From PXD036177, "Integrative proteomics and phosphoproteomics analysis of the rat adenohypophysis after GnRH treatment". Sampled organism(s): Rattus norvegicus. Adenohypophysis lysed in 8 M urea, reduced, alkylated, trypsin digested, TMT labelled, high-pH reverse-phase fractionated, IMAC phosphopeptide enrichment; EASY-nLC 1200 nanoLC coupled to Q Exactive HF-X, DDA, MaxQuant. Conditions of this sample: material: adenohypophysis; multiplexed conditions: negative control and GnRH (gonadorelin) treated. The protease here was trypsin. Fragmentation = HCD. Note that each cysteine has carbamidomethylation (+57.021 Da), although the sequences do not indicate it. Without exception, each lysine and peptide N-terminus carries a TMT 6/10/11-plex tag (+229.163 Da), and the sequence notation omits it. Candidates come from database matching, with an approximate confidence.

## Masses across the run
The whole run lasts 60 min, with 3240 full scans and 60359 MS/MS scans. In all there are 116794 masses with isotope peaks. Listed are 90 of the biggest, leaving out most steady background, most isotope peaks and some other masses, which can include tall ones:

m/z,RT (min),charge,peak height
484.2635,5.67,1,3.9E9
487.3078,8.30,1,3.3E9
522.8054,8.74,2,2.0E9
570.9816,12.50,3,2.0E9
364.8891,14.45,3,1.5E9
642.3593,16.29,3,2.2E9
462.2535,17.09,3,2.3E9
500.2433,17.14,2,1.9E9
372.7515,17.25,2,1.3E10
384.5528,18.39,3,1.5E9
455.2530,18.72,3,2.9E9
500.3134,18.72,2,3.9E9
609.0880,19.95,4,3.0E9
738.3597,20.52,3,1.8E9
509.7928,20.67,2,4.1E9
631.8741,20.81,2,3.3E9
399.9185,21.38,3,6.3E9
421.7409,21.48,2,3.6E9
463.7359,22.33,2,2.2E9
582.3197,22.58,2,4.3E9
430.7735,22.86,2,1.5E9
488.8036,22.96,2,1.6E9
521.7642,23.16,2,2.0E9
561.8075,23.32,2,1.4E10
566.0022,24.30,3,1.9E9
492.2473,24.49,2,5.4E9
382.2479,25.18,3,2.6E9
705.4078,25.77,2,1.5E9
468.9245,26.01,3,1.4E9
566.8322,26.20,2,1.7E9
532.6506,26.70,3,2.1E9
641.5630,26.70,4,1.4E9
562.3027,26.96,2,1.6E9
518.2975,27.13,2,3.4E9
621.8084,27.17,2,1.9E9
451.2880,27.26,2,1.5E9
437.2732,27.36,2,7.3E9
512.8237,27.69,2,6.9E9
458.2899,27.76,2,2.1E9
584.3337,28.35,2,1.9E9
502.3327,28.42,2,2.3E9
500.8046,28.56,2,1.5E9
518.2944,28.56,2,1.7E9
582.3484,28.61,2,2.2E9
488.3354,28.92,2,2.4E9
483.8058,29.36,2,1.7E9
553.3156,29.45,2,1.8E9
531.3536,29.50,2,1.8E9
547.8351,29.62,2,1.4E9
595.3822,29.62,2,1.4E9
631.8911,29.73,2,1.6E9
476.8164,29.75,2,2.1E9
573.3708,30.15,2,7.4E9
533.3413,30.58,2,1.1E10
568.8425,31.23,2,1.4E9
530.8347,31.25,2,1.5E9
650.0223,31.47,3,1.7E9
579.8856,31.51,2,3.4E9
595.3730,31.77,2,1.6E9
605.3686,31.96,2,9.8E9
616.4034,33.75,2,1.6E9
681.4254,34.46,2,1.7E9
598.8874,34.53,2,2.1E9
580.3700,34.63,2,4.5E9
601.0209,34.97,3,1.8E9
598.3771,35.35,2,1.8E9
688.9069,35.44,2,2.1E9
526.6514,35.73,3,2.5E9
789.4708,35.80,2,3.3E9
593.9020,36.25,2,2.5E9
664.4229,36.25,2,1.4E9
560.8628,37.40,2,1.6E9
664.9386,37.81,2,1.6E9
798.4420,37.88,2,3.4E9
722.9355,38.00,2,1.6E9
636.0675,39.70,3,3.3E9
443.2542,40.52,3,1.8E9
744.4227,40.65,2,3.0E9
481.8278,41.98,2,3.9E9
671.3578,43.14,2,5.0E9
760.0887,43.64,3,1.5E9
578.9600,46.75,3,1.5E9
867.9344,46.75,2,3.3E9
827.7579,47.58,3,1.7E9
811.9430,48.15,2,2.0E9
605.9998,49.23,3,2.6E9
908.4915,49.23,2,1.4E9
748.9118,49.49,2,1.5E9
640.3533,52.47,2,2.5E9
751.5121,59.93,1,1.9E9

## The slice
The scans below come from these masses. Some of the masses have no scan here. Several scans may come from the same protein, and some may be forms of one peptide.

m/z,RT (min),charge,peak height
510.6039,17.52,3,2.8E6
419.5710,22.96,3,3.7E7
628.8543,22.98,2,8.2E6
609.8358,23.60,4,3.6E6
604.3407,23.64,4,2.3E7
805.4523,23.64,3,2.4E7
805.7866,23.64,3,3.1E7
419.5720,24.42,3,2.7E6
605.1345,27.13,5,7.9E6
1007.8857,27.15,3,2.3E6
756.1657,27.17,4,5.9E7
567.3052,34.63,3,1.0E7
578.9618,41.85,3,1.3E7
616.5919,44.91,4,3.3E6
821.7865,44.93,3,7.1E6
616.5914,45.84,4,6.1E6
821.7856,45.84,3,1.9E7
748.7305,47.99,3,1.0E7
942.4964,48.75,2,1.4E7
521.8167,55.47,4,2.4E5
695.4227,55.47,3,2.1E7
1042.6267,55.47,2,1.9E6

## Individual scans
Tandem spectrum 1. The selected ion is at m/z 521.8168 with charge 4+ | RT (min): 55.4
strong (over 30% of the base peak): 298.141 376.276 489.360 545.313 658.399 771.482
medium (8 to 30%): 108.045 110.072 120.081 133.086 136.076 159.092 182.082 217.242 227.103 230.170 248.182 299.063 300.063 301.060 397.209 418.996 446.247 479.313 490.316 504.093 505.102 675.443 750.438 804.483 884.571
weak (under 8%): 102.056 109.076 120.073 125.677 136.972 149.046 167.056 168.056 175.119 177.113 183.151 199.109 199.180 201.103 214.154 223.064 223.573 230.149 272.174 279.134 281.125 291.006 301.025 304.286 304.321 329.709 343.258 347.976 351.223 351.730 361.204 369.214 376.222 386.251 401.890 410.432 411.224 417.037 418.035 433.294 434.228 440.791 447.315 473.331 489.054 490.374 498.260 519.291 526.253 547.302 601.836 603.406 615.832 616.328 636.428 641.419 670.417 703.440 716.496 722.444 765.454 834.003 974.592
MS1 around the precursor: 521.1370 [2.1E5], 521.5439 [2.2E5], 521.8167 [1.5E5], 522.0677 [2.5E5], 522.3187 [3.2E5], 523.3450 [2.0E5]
Peak identities: y1 = 376.276 | y2 = 489.360 | y3 = 675.443 | y4 = 804.483 | y6 = 974.592 | b2 = 446.247 | b3 = 545.313 | b4 = 658.399 | b5 = 771.482 | b6 = 884.571 | y3-NH3^2 = 329.709 | int(PEA) = 298.141 | int(PEAV) = 397.209 | int(LPEA) = 411.224 | int(PEAVE) = 526.253 | imm(E) = 102.056 | imm(W) = 159.092 | tag ion = 230.170
Putative peptide: TDVIILPEAVEWIK
Confidence: very strong, 99%
Protein: Endoplasmic reticulum aminopeptidase 1 (Erap1, Q9JJ22)

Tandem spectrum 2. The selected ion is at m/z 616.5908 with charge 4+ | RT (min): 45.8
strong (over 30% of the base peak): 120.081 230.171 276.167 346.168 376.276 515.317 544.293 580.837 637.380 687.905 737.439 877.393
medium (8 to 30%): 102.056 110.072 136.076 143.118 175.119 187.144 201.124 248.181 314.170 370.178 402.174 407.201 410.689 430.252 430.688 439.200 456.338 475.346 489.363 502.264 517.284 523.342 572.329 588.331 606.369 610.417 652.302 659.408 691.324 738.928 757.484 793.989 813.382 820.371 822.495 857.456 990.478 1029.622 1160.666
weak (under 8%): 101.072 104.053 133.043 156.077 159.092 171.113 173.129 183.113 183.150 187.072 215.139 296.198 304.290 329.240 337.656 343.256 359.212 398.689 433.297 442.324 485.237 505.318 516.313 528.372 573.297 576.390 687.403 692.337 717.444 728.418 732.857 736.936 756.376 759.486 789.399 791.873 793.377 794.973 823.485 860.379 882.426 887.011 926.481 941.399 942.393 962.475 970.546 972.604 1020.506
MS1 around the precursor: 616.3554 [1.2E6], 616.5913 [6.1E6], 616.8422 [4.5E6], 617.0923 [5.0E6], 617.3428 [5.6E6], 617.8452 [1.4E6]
Peak identities: y1 = 175.119 | y2 = 276.167 | y4 = 502.264 | y6 = 972.604 | y7 = 1029.622 | y7^2 = 515.317 | y8 = 1160.666 | y8^2 = 580.837 | y9^2 = 637.380 | y10^2 = 687.905 | y11^2 = 737.439 | y13^2 = 822.495 | y14^2 = 887.011 | b1 = 359.212 | b2 = 430.252 | b3 = 544.293 | b4 = 691.324 | b5 = 820.371 | b6 = 877.393 | b7 = 990.478 | y4-NH3 = 485.237 | y8-NH3^2 = 572.329 | b5-CH4SO = 756.376 | b7-CH4SO = 926.481 | int(GI-CO) = 143.118 | int(GI) = 171.113 | int(VT-CO) = 173.129 | int(VT-H2O) = 183.113 | int(EG) = 187.072 | int(TI-CO) = 187.144 | int(VT) = 201.124 | int(TI) = 215.139 | int(GLK) = 528.372 | int(MGLK) = 659.408 | imm(E) = 102.056 | imm(M) = 104.053 | tag ion = 230.171
Putative peptide: EANM[+15.9949]EGIVTIMGLKPETR
Confidence: very strong, 99%
Protein: Neural cell adhesion molecule 1 (Ncam1, P13596)

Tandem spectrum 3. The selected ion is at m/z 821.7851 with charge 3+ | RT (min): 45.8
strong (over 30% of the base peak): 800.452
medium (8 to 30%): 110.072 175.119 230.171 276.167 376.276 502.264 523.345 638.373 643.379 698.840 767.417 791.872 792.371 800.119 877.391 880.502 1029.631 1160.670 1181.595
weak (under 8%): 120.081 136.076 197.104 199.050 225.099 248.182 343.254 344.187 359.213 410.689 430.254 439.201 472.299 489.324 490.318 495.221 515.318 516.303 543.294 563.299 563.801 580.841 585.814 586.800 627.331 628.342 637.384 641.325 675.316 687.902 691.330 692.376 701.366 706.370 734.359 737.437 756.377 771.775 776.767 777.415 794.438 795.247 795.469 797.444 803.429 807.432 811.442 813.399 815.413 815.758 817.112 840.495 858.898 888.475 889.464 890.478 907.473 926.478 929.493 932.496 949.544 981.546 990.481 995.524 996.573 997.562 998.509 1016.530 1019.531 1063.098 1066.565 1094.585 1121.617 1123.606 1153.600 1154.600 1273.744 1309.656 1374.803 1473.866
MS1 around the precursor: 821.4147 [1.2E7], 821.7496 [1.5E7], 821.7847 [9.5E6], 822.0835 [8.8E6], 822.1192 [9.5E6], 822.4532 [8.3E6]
Same neutral mass as scan 2, at another charge and at about the same time. Shared peaks include scan 2's y4, y7, y7^2, y8, y8^2, y9^2, y10^2 and y11^2.
Peak identities: y1 = 175.119 | y2 = 276.167 | y4 = 502.264 | y7 = 1029.631 | y7^2 = 515.318 | y8 = 1160.670 | y8^2 = 580.841 | y9 = 1273.744 | y9^2 = 637.384 | y10 = 1374.803 | y10^2 = 687.902 | y11 = 1473.866 | y11^2 = 737.437 | b1 = 359.213 | b2 = 430.254 | b4 = 691.330 | b6 = 877.391 | b7 = 990.481 | b14^2 = 981.546 | b16^2 = 1094.585 | b4-CH4SO = 627.331 | b5-CH4SO = 756.377 | b6-CH4SO = 813.399 | b7-CH4SO = 926.478 | a3 = 516.303 | prec-CH4SO^3 = 800.452 | tag ion = 230.171
Putative peptide: EANM[+15.9949]EGIVTIMGLKPETR
Confidence: very strong, 99%
Protein: Neural cell adhesion molecule 1 (Ncam1, P13596)

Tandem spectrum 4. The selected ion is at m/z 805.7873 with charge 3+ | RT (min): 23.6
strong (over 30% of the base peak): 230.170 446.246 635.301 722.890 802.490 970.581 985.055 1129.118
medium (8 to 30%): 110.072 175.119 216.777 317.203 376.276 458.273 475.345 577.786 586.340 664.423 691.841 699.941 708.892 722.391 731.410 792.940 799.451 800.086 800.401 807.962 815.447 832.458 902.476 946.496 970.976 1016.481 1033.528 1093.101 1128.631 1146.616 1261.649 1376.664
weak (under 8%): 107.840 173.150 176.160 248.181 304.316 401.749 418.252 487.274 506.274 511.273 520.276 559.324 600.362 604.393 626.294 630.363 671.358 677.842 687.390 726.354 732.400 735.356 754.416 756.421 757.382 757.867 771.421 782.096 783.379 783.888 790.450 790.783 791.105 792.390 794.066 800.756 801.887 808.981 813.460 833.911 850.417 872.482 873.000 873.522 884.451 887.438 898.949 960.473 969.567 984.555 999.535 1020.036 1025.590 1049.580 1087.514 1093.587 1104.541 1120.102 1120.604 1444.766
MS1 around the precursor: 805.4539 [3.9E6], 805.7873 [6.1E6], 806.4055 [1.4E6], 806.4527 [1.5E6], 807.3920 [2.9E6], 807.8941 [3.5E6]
Peak identities: y1 = 376.276 | y2 = 475.345 | y3 = 604.393 | y5 = 802.490 | y5^2 = 401.749 | y6 = 873.522 | y7 = 970.581 | y8^2 = 664.423 | y9^2 = 699.941 | y14^2 = 985.055 | y15^2 = 1049.580 | b1 = 317.203 | b2 = 446.246 | b4 = 671.358 | b5 = 800.401 | b6 = 887.438 | b7 = 1016.481 | b8 = 1087.514 | b9 = 1444.766 | b9^2 = 722.890 | b10^2 = 771.421 | b15^2 = 1020.036 | b5-NH3 = 783.379 | a2 = 418.252 | prec-H2O^3 = 799.451 | tag ion = 230.170
Putative peptide: SEPQESEAKPAPTEVK via the M+1 peak
Confidence: very strong, 99%
Protein: Neural cell adhesion molecule 1 (Ncam1, P13596)

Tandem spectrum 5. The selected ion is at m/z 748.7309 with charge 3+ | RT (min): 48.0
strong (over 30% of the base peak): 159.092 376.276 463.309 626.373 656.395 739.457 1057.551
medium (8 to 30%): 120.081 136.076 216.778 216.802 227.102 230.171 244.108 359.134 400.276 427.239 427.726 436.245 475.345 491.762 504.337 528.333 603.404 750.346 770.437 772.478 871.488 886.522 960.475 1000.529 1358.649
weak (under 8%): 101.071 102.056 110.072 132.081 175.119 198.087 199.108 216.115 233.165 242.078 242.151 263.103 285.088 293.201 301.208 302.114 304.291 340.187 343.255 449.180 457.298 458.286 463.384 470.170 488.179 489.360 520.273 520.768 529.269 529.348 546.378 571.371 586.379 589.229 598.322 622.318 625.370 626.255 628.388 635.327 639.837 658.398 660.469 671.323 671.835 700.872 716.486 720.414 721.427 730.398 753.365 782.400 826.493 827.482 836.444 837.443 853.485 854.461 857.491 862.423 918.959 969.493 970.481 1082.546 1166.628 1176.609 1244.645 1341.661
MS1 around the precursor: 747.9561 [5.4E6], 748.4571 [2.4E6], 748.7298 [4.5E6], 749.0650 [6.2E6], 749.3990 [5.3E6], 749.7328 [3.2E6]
Peak identities: y1 = 376.276 | y2 = 463.309 | y3 = 626.373 | y4 = 739.457 | y5 = 886.522 | y8 = 1244.645 | b1 = 301.208 | b2 = 400.276 | b3 = 457.298 | b4 = 528.333 | b5 = 656.395 | b6 = 770.437 | b7 = 871.488 | b8 = 1000.529 | b9 = 1057.551 | b11 = 1358.649 | b7-NH3 = 854.461 | int(GW-CO) = 216.115 | int(GW) = 244.108 | int(DF) = 263.103 | int(WD) = 302.114 | int(GWD) = 359.134 | int(WDF) = 449.180 | int(EGWD) = 488.179 | imm(Q) = 101.071 | imm(E) = 102.056 | imm(F) = 120.081 | imm(Y) = 136.076 | imm(W) = 159.092 | tag ion = 230.171
Putative peptide: AVGAQNTEGWDFLYSK
Confidence: very strong, 99%
Protein: Endoplasmic reticulum aminopeptidase 1 (Erap1, Q9JJ22)

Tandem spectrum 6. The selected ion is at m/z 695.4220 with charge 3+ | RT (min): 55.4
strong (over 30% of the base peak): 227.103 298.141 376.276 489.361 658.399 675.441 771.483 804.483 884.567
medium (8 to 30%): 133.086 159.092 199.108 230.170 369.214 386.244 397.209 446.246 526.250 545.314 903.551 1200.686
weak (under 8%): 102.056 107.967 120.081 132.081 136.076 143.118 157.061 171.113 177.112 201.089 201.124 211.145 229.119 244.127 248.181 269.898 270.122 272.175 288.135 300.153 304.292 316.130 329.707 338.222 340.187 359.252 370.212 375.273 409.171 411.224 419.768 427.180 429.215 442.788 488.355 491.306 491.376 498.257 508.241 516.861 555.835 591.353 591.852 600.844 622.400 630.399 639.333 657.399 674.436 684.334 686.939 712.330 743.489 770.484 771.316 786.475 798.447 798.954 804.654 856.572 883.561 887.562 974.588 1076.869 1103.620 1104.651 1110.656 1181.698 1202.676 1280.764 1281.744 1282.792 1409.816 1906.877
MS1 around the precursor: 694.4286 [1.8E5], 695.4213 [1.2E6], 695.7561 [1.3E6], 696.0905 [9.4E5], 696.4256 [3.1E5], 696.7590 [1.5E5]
Same neutral mass as scan 1, in a different charge state and at about the same time. The peaks in common include that scan's b4, b5, b6, y1, y2, y3, y4 and y6.
Peak identities: y1 = 376.276 | y2 = 489.361 | y3 = 675.441 | y3^2 = 338.222 | y4 = 804.483 | y5 = 903.551 | y6 = 974.588 | y8 = 1200.686 | y8^2 = 600.844 | b2 = 446.246 | b3 = 545.314 | b4 = 658.399 | b5 = 771.483 | b6 = 884.567 | b8 = 1110.656 | b9 = 1181.698 | b10 = 1280.764 | b11 = 1409.816 | y1-NH3 = 359.252 | y3-NH3^2 = 329.707 | y4-H2O = 786.475 | a4 = 630.399 | a5 = 743.489 | a6 = 856.572 | int(AV-CO) = 143.118 | int(AV) = 171.113 | int(PE-CO) = 199.108 | int(EA) = 201.089 | int(VE-CO) = 201.124 | int(LP) = 211.145 | int(PE) = 227.103 | int(VE) = 229.119 | int(EW-CO) = 288.135 | int(PEA) = 298.141 | int(EAV) = 300.153 | int(EW) = 316.130 | int(LPE) = 340.187 | int(PEAV) = 397.209 | int(LPEA) = 411.224 | int(EWI) = 429.215 | int(PEAVE) = 526.250 | int(PEAVEW) = 712.330 | imm(E) = 102.056 | imm(W) = 159.092 | tag ion = 230.170
Putative peptide: TDVIILPEAVEWIK
Confidence: very strong, 99%
Protein: Endoplasmic reticulum aminopeptidase 1 (Erap1, Q9JJ22)

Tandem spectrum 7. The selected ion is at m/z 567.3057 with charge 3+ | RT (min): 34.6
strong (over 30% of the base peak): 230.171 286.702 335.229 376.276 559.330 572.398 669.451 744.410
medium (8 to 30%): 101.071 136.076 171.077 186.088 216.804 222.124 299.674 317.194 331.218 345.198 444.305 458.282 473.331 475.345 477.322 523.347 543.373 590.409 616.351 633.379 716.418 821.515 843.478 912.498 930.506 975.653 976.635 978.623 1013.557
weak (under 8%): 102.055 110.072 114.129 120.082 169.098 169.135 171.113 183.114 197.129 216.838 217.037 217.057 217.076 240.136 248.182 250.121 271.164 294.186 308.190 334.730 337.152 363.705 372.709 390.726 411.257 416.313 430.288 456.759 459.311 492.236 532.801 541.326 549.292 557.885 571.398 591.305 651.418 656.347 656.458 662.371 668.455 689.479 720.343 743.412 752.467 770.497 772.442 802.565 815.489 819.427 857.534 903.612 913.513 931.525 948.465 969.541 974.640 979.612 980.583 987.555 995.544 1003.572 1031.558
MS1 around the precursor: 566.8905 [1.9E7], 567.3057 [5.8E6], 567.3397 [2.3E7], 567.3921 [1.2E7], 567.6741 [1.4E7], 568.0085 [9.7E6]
Peak identities: y1 = 376.276 | y2 = 523.347 | y3 = 651.418 | y4 = 752.467 | y6 = 980.583 | b1 = 345.198 | b2 = 492.236 | b3 = 591.305 | b4 = 720.343 | b5 = 819.427 | b6 = 948.465 | b4-CH4SO = 656.347 | imm(Q) = 101.071 | imm(E) = 102.055 | imm(F) = 120.082 | tag ion = 230.171
Putative peptide: DM[+15.9949]VEVETQFK
Confidence: strong, 90%
Protein: Endoplasmic reticulum aminopeptidase 1 (Erap1, Q9JJ22)
Likely co-fragmented peptide: DLTGQVSTPPVK (3+), giving b2 = 458.282 | y2 = 475.345 | b3 = 559.330 | y3 = 572.398 | b4 = 616.351 | y4 = 669.451 | b5 = 744.410 | y5 = 770.497 | b6 = 843.478 | y6 = 857.534 | b8 = 1031.558

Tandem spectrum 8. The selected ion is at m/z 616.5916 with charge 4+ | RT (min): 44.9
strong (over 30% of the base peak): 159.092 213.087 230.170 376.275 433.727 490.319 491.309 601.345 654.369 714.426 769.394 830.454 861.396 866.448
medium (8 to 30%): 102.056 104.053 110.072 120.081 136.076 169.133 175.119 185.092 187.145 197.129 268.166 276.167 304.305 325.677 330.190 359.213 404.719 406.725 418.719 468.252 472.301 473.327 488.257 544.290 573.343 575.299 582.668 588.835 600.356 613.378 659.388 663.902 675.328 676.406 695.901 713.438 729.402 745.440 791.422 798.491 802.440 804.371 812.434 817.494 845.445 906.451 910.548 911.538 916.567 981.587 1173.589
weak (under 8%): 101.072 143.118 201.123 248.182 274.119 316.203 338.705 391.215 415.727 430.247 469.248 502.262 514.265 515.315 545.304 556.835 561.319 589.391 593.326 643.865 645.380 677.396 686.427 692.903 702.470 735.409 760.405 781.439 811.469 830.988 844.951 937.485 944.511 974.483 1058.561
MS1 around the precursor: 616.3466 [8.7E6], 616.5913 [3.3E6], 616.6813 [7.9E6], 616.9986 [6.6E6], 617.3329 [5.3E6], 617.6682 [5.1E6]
Same precursor as scan 2. A modification may sit on another residue here, which would move the fragments between the two sites. Recurring here: that scan's b1, b2, b3, y1, y2, y4 and y7^2.
Peak identities: y1 = 175.119 | y2 = 276.167 | y4 = 502.262 | y7^2 = 515.315 | y8^2 = 588.835 | y9^2 = 645.380 | y10^2 = 695.901 | y11^2 = 745.440 | b1 = 359.213 | b2 = 430.247 | b3 = 544.290 | b4 = 675.328 | b5 = 804.371 | b6 = 861.396 | b7 = 974.483 | y8-CH4SO^2 = 556.835 | y9-CH4SO^2 = 613.378 | y10-CH4SO^2 = 663.902 | y11-CH4SO^2 = 713.438 | imm(E) = 102.056 | imm(M) = 104.053 | tag ion = 230.170
Putative peptide: EANMEGIVTIM[+15.9949]GLKPETR
Confidence: strong, 90%
Protein: Neural cell adhesion molecule 1 (Ncam1, P13596)
Likely co-fragmented peptide: EEIIPVAPDYDK (3+), giving y1 = 376.275 | b2 = 488.257 | y3 = 654.369 | b4 = 714.426 | y4 = 769.394 | y5 = 866.448 | b6 = 910.548 | y6 = 937.485 | b7 = 981.587

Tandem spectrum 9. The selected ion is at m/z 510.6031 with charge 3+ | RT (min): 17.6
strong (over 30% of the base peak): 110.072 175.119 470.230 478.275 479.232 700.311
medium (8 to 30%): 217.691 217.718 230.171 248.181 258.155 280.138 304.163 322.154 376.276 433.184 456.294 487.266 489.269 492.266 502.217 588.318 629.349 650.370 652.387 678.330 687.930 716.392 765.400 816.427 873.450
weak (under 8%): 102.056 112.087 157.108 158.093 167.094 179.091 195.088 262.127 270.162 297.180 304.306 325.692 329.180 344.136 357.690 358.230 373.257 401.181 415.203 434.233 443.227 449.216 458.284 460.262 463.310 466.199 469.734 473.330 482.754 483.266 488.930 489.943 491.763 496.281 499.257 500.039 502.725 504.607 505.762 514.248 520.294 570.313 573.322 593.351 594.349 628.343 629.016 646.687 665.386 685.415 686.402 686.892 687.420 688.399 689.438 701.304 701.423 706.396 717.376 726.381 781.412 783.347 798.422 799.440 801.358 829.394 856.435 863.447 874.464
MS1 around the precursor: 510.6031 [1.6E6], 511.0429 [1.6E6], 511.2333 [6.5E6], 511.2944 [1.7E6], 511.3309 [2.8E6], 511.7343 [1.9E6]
Peak identities: y1 = 175.119 | y3 = 373.257 | y4 = 520.294 | y5^2 = 329.180 | y6^2 = 357.690 | y7 = 829.394 | y7^2 = 415.203 | b1 = 358.230 | b2 = 487.266 | b3 = 588.318 | b5 = 816.427 | b6 = 873.450 | b7^2 = 505.762 | y1-H2O = 157.108 | y1-NH3 = 158.093 | y4-CH4SO = 456.294 | y5-CH4SO = 593.351 | y5-CH4SO^2 = 297.180 | y6-CH4SO = 650.370 | y6-CH4SO^2 = 325.692 | b3-H2O = 570.313 | b5-H2O = 798.422 | b6-NH3 = 856.435 | prec-CH4SO^3 = 489.269 | prec-H2O^3 = 504.607 | prec^2 = 765.400 | imm(E) = 102.056 | imm(H) = 110.072 | imm(R-NH3) = 112.087 | tag ion = 230.171
Putative peptide: QETLDGHM[+15.9949]VVR
Confidence: very strong, 99%
Protein: Neural cell adhesion molecule 1 (Ncam1, P13596)

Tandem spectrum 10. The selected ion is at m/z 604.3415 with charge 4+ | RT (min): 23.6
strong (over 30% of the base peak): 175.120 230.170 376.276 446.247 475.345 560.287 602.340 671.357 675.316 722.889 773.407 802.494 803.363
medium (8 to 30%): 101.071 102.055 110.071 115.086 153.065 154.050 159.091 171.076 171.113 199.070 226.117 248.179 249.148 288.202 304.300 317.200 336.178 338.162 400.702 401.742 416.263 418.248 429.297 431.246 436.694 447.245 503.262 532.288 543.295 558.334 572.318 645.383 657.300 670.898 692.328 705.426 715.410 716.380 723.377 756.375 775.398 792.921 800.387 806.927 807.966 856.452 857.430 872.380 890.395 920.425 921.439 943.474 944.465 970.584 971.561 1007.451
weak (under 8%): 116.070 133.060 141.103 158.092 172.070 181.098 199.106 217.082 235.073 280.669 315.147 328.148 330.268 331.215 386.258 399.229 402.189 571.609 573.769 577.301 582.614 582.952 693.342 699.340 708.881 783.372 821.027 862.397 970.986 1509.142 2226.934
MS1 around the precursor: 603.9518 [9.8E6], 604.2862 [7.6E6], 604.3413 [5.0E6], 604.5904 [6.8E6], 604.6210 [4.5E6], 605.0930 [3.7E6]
Peak identities: y1 = 376.276 | y2 = 475.345 | y4 = 705.426 | y5 = 802.494 | y5^2 = 401.742 | y7 = 970.584 | y11^2 = 807.966 | b1 = 317.200 | b2 = 446.247 | b3 = 543.295 | b4 = 671.357 | b5 = 800.387 | b9^2 = 722.889 | b11^2 = 806.927 | b5-NH3 = 783.372 | a2 = 418.248 | int(PTE) = 328.148 | imm(Q) = 101.071 | imm(E) = 102.055 | tag ion = 230.170
Putative peptide: SEPQESEAKPAPTEVK
Confidence: very strong, 99%
Protein: Neural cell adhesion molecule 1 (Ncam1, P13596)
Likely co-fragmented peptide: SNEDQSM[+15.9949]GNWQIR (3+), giving y1 = 175.120 | y2 = 288.202 | y3 = 416.263 | b2 = 431.246 | b3 = 560.287 | y4 = 602.340 | b4 = 675.316 | y5 = 716.380 | y6 = 773.407

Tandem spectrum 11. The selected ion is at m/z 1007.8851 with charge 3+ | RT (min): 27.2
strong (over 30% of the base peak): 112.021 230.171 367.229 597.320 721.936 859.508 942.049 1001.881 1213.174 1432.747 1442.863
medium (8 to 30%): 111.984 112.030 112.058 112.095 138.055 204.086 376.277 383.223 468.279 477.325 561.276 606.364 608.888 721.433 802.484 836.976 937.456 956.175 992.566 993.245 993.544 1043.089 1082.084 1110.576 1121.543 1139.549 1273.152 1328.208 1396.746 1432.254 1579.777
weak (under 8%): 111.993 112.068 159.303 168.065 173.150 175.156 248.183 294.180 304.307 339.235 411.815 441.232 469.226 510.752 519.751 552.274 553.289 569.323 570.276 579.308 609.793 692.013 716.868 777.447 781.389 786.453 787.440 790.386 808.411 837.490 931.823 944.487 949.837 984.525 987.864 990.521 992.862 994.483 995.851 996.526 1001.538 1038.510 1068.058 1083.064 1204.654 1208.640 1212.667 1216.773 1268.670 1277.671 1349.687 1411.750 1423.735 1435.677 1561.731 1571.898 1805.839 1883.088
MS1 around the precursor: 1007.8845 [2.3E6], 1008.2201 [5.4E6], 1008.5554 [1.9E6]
Peak identities: y1 = 376.277 | y2 = 477.325 | y3 = 606.364 | y5 = 802.484 | y6 = 859.508 | y7 = 1216.773 | y7^2 = 608.888 | y9 = 1442.863 | y9^2 = 721.936 | y10 = 1571.898 | y10^2 = 786.453 | y11^2 = 836.976 | y13 = 1883.088 | y13^2 = 942.049 | y14^2 = 992.566 | y15^2 = 1043.089 | y18^2 = 1213.174 | y19^2 = 1277.671 | y20^2 = 1328.208 | b1 = 367.229 | b2 = 468.279 | b3 = 597.320 | b5 = 808.411 | b6 = 937.456 | b6^2 = 469.226 | b7 = 1038.510 | b7^2 = 519.751 | b8 = 1139.549 | b8^2 = 570.276 | b10 = 1349.687 | b12 = 1579.777 | b12^2 = 790.386 | b15^2 = 1082.084 | b16^2 = 1110.576 | b18^2 = 1208.640 | b19^2 = 1273.152 | y10-H2O^2 = 777.447 | y18-NH3^2 = 1204.654 | y19-H2O^2 = 1268.670 | b3-H2O = 579.308 | b7-H2O^2 = 510.752 | b8-H2O = 1121.543 | b8-H2O^2 = 561.276 | b9-H2O^2 = 609.793 | b11-H2O = 1432.747 | b11-H2O^2 = 716.868 | b12-H2O^2 = 781.389 | a1 = 339.235 | a3 = 569.323 | prec-H2O^3 = 1001.881 | int(PLTE) = 441.232 | tag ion = 230.171
Putative peptide: HTEPNETTPLTEPEKGPVETK
Confidence: very strong, 99%
Protein: Neural cell adhesion molecule 1 (Ncam1, P13596)

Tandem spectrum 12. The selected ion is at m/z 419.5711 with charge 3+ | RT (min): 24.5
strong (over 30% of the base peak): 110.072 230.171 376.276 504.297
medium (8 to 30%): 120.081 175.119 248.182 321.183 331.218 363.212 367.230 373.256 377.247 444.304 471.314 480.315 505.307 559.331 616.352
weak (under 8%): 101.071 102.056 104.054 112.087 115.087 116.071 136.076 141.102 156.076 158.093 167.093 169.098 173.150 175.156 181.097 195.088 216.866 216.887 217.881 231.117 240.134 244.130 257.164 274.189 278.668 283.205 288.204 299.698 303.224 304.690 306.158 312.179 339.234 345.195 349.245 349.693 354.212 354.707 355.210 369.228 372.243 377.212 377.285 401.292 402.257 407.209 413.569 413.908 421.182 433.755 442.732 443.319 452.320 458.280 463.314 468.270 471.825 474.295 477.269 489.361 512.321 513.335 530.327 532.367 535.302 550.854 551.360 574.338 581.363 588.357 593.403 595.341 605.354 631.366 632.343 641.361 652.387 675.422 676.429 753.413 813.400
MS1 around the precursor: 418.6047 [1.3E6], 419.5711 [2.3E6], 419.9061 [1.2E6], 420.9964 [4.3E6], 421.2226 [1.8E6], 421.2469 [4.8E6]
Peak identities: y1 = 175.119 | y2 = 274.189 | y3 = 373.256 | y4 = 504.297 | y5 = 641.361 | y5^2 = 321.183 | y6^2 = 349.693 | y7 = 813.400 | y7^2 = 407.209 | b1 = 331.218 | b2 = 444.304 | b3 = 559.331 | b4 = 616.352 | b5 = 753.413 | b5^2 = 377.212 | b6^2 = 442.732 | y1-NH3 = 158.093 | y2-NH3 = 257.164 | a1 = 303.224 | a4 = 588.357 | prec-H2O^3 = 413.569 | int(GH-CO) = 167.093 | int(GH) = 195.088 | int(MV) = 231.117 | imm(M) = 104.054 | imm(H) = 110.072 | imm(R-NH3) = 112.087 | tag ion = 230.171
Putative peptide: TLDGHMVVR
Confidence: very strong, 99%
Protein: Neural cell adhesion molecule 1 (Ncam1, P13596)

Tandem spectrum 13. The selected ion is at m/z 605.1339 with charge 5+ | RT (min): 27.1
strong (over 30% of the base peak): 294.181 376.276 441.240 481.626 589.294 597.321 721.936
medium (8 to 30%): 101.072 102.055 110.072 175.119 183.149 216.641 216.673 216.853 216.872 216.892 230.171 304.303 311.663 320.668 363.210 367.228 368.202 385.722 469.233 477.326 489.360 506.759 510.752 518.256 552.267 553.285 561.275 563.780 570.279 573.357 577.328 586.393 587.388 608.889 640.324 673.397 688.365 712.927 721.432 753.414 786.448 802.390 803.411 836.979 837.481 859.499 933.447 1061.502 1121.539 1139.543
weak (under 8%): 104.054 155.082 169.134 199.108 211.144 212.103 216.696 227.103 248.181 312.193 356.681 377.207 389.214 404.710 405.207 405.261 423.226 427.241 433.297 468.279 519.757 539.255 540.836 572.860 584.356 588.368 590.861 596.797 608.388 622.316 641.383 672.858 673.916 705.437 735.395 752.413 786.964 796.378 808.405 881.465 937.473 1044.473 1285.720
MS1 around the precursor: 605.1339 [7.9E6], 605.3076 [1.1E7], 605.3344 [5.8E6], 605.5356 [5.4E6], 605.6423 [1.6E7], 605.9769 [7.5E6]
The same neutral mass as scan 11, in a different charge state and at about the same time. Recurring here: scan 11's b8^2, y1, y2, y6, y7^2, y9^2, y10^2 and y11^2.
Peak identities: y1 = 376.276 | y2 = 477.326 | y4 = 705.437 | y6 = 859.499 | y7^2 = 608.889 | y8^2 = 673.397 | y9^2 = 721.936 | y9^3 = 481.626 | y10^2 = 786.448 | y11^2 = 836.979 | b1 = 367.228 | b2 = 468.279 | b3 = 597.321 | b5 = 808.405 | b5^2 = 404.710 | b6 = 937.473 | b6^2 = 469.233 | b7^2 = 519.757 | b8 = 1139.543 | b8^2 = 570.279 | y9-H2O^2 = 712.927 | b7-H2O^2 = 510.752 | b8-H2O = 1121.539 | b8-H2O^2 = 561.275 | int(TPL-H2O) = 294.181 | int(TPL) = 312.193 | int(PEK) = 584.356 | int(PEKG) = 641.383 | imm(E) = 102.055 | imm(H) = 110.072 | tag ion = 230.171 | y11^2 iso1 = 837.481
Putative peptide: HTEPNETTPLTEPEKGPVETK
Confidence: very strong, 99%
Protein: Neural cell adhesion molecule 1 (Ncam1, P13596)
Likely co-fragmented peptide: DHASIQMNVAEVDR (3+), giving y1 = 175.119 | y3 = 389.214 | y4 = 518.256 | y5 = 589.294 | b4 = 640.324 | y6 = 688.365 | b5 = 753.414 | b6 = 881.465 | y8 = 933.447 | y9 = 1061.502

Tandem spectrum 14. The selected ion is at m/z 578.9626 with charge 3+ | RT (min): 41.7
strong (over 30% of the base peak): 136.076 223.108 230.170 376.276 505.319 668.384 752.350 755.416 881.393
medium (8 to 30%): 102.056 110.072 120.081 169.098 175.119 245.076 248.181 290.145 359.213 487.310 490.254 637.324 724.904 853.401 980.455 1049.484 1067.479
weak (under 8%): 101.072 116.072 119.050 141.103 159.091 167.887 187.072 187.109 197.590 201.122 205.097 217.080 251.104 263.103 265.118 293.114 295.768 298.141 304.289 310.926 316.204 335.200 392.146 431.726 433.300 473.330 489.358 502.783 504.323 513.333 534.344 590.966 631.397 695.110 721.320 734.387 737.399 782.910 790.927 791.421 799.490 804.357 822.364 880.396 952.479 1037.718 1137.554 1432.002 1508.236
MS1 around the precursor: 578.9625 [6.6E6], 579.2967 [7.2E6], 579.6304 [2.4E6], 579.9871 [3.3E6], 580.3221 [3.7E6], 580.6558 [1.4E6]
Peak identities: y1 = 376.276 | y2 = 505.319 | y3 = 668.384 | y4 = 755.416 | b1 = 359.213 | b2 = 490.254 | b3 = 637.324 | b4 = 752.350 | b5 = 881.393 | b6 = 980.455 | y2-H2O = 487.310 | y4-H2O = 737.399 | b7-H2O = 1049.484 | a5 = 853.401 | int(VS-H2O) = 169.098 | int(VS) = 187.109 | int(DE-CO) = 217.080 | int(SY-CO) = 223.108 | int(DE) = 245.076 | int(SY) = 251.104 | int(FD) = 263.103 | int(YE-CO) = 265.118 | int(YE) = 293.114 | int(FDE) = 392.146 | imm(E) = 102.056 | imm(F) = 120.081 | imm(Y) = 136.076 | tag ion = 230.170
Putative peptide: EMFDEVSYEK
Confidence: very strong, 99%
Protein: Endoplasmic reticulum aminopeptidase 1 (Erap1, Q9JJ22)

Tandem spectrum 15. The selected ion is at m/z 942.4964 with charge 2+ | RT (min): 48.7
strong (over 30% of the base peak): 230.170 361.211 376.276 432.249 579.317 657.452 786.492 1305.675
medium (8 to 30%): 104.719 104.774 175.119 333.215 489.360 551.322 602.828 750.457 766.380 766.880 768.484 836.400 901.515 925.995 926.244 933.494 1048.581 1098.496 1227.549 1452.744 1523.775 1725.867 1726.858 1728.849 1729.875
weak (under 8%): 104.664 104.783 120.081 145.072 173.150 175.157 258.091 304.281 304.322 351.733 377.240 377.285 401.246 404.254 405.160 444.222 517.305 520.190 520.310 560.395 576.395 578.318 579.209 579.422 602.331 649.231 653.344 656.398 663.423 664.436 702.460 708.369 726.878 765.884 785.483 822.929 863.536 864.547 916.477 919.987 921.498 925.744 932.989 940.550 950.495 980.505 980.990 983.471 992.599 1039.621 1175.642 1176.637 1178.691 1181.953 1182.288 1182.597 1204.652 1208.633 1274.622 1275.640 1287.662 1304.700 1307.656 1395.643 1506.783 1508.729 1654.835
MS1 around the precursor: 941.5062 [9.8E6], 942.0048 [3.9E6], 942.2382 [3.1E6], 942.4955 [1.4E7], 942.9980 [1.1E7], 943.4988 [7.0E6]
Peak identities: y1 = 376.276 | y2 = 489.360 | y3 = 560.395 | y4 = 657.452 | y5 = 786.492 | y6 = 901.515 | y7 = 1048.581 | y8 = 1208.633 | y9 = 1305.675 | y9^2 = 653.344 | y10 = 1452.744 | y10^2 = 726.878 | y11 = 1523.775 | b1 = 361.211 | b2 = 432.249 | b3 = 579.317 | b5 = 836.400 | b6 = 983.471 | b7 = 1098.496 | b8 = 1227.549 | b10 = 1395.643 | b11 = 1508.729 | y5-H2O = 768.484 | y9-H2O = 1287.662 | a1 = 333.215 | a2 = 404.254 | a3 = 551.322 | prec-H2O^2 = 933.494 | int(PC) = 258.091 | int(FPC) = 405.160 | int(PCFD) = 520.190 | int(PCFDE) = 649.231 | imm(F) = 120.081 | tag ion = 230.170
Putative peptide: MAFPCFDEPALK
Confidence: very strong, 99%
Protein: Endoplasmic reticulum aminopeptidase 1 (Erap1, Q9JJ22)

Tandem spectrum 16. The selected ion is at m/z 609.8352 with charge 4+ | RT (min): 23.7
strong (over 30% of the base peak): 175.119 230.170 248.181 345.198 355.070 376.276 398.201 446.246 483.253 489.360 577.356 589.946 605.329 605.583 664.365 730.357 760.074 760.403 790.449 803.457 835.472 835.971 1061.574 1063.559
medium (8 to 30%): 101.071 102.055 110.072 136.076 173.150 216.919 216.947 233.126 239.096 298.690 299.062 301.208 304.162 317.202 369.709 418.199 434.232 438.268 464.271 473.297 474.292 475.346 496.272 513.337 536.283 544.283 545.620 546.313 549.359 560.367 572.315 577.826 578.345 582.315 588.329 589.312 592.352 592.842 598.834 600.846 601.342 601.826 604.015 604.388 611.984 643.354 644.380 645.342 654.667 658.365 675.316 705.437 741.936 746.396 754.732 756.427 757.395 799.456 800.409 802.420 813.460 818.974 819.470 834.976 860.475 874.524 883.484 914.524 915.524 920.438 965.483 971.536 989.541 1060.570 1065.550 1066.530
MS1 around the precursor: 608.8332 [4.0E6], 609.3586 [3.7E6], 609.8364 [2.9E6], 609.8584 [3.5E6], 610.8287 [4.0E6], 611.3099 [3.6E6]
Relative to scan 10, the neutral mass is about 21.97 Da heavier. Recurring here: scan 10's b1, b2, y1, y2 and y4.
Peak identities: y1 = 376.276 | y2 = 475.346 | y3 = 604.388 | y4 = 705.437 | y11^2 = 818.974 | y11^3 = 546.313 | y12^2 = 883.484 | y14^3 = 664.365 | y15^2 = 1060.570 | b1 = 317.202 | b2 = 446.246 | b5 = 800.409 | prec-H2O^4 = 605.329 | prec-NH3^4 = 605.583 | imm(Q) = 101.071 | imm(E) = 102.055 | tag ion = 230.170 | y11^2 iso1 = 819.470
Putative peptide: SEPQESEAKPAPTEVK with a sodium ion in place of a proton (+21.982 Da) (unlocalised)
Confidence: strong, 90%
Protein: Neural cell adhesion molecule 1 (Ncam1, P13596)

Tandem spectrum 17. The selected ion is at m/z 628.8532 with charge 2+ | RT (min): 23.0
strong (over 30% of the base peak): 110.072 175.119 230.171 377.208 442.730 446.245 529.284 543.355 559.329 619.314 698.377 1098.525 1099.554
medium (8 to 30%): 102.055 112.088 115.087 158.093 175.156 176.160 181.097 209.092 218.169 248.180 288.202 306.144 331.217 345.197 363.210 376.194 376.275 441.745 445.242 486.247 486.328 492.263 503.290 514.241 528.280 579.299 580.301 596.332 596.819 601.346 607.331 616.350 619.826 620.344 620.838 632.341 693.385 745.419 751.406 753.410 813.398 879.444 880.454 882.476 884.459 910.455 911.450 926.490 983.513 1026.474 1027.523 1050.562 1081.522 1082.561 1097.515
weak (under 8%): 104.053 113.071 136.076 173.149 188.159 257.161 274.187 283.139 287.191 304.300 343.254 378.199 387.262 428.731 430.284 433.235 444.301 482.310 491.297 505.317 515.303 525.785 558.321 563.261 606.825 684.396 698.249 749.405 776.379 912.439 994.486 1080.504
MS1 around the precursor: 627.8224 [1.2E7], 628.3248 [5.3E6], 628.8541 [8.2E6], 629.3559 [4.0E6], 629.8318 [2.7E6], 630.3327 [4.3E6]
The same neutral mass as scan 12, in a different charge state. Recurring here: that scan's b3, b4, b5, b5^2, b6^2, y1, y2 and y7.
Peak identities: y1 = 175.119 | y2 = 274.187 | y6 = 698.377 | y7 = 813.398 | y8 = 926.490 | b1 = 331.217 | b2 = 444.301 | b3 = 559.329 | b4 = 616.350 | b5 = 753.410 | b5^2 = 377.208 | b6 = 884.459 | b6^2 = 442.730 | b7 = 983.513 | b7^2 = 492.263 | y1-NH3 = 158.093 | y2-NH3 = 257.161 | prec-NH3^2 = 620.344 | imm(M) = 104.053 | imm(H) = 110.072 | imm(R-NH3) = 112.088 | tag ion = 230.171
Putative peptide: TLDGHMVVR
Confidence: very strong, 99%
Protein: Neural cell adhesion molecule 1 (Ncam1, P13596)

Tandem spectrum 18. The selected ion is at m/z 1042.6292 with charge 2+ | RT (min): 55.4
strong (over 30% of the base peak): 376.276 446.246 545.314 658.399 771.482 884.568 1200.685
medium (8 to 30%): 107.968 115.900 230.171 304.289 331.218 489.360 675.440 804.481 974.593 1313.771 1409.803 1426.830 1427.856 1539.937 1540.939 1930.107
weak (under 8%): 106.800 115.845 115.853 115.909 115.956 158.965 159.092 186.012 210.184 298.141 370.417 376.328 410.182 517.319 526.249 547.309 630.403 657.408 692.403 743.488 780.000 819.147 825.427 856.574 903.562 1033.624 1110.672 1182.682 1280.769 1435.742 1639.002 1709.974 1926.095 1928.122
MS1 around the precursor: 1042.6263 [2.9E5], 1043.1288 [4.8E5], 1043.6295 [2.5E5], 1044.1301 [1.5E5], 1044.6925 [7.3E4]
The same neutral mass as scan 6, at another charge and at about the same time. The peaks in common include that scan's b10, b11, y1, y2, y3, y4, y6 and y8.
Peak identities: y1 = 376.276 | y2 = 489.360 | y3 = 675.440 | y4 = 804.481 | y6 = 974.593 | y8 = 1200.685 | y9 = 1313.771 | y11 = 1539.937 | y12 = 1639.002 | b1 = 331.218 | b2 = 446.246 | b3 = 545.314 | b4 = 658.399 | b5 = 771.482 | b6 = 884.568 | b8 = 1110.672 | b10 = 1280.769 | b11 = 1409.803 | y8-H2O = 1182.682 | a3 = 517.319 | a4 = 630.403 | a5 = 743.488 | a6 = 856.574 | prec-H2O^2 = 1033.624 | int(PEA) = 298.141 | int(PEAVE) = 526.249 | imm(W) = 159.092 | tag ion = 230.171 | y11 iso1 = 1540.939
Putative peptide: TDVIILPEAVEWIK
Confidence: very strong, 99%
Protein: Endoplasmic reticulum aminopeptidase 1 (Erap1, Q9JJ22)

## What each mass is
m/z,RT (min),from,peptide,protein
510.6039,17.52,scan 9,QETLDGHM[+15.9949]VVR,Ncam1
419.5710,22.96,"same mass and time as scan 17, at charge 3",TLDGHMVVR,Ncam1
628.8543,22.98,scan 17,TLDGHMVVR,Ncam1
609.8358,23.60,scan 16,"SEPQESEAKPAPTEVK and a sodium ion in place of a proton (+21.982 Da), position not fixed by the fragments",Ncam1
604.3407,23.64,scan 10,SEPQESEAKPAPTEVK,Ncam1
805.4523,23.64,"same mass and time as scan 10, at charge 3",SEPQESEAKPAPTEVK,Ncam1
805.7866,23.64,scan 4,SEPQESEAKPAPTEVK via the M+1 peak,Ncam1
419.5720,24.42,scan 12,TLDGHMVVR,Ncam1
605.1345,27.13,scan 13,HTEPNETTPLTEPEKGPVETK,Ncam1
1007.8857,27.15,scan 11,HTEPNETTPLTEPEKGPVETK,Ncam1
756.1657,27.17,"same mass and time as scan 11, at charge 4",HTEPNETTPLTEPEKGPVETK,Ncam1
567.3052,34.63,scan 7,DM[+15.9949]VEVETQFK,Erap1
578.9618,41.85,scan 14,EMFDEVSYEK,Erap1
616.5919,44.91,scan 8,EANMEGIVTIM[+15.9949]GLKPETR,Ncam1
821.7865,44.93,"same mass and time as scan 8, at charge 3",EANMEGIVTIM[+15.9949]GLKPETR,Ncam1
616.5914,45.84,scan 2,EANM[+15.9949]EGIVTIMGLKPETR,Ncam1
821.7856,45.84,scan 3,EANM[+15.9949]EGIVTIMGLKPETR,Ncam1
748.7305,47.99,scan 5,AVGAQNTEGWDFLYSK,Erap1
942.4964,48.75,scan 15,MAFPCFDEPALK,Erap1
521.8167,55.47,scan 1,TDVIILPEAVEWIK,Erap1
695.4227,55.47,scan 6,TDVIILPEAVEWIK,Erap1
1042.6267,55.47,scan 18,TDVIILPEAVEWIK,Erap1

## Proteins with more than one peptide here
- Scans 1, 5, 6, 7, 14, 15 and 18: 5 peptides of Endoplasmic reticulum aminopeptidase 1 (Erap1, Q9JJ22). These scans cover residues 178-189, 420-429, 575-588, 680-689 and 762-777 of its 930 residues.
- Scans 2, 3, 4, 8, 9, 10, 11, 12, 13, 16 and 17: 5 peptides of Neural cell adhesion molecule 1 (Ncam1, P13596). These scans cover residues 363-373, 565-582 and 806-842 of its 858 residues.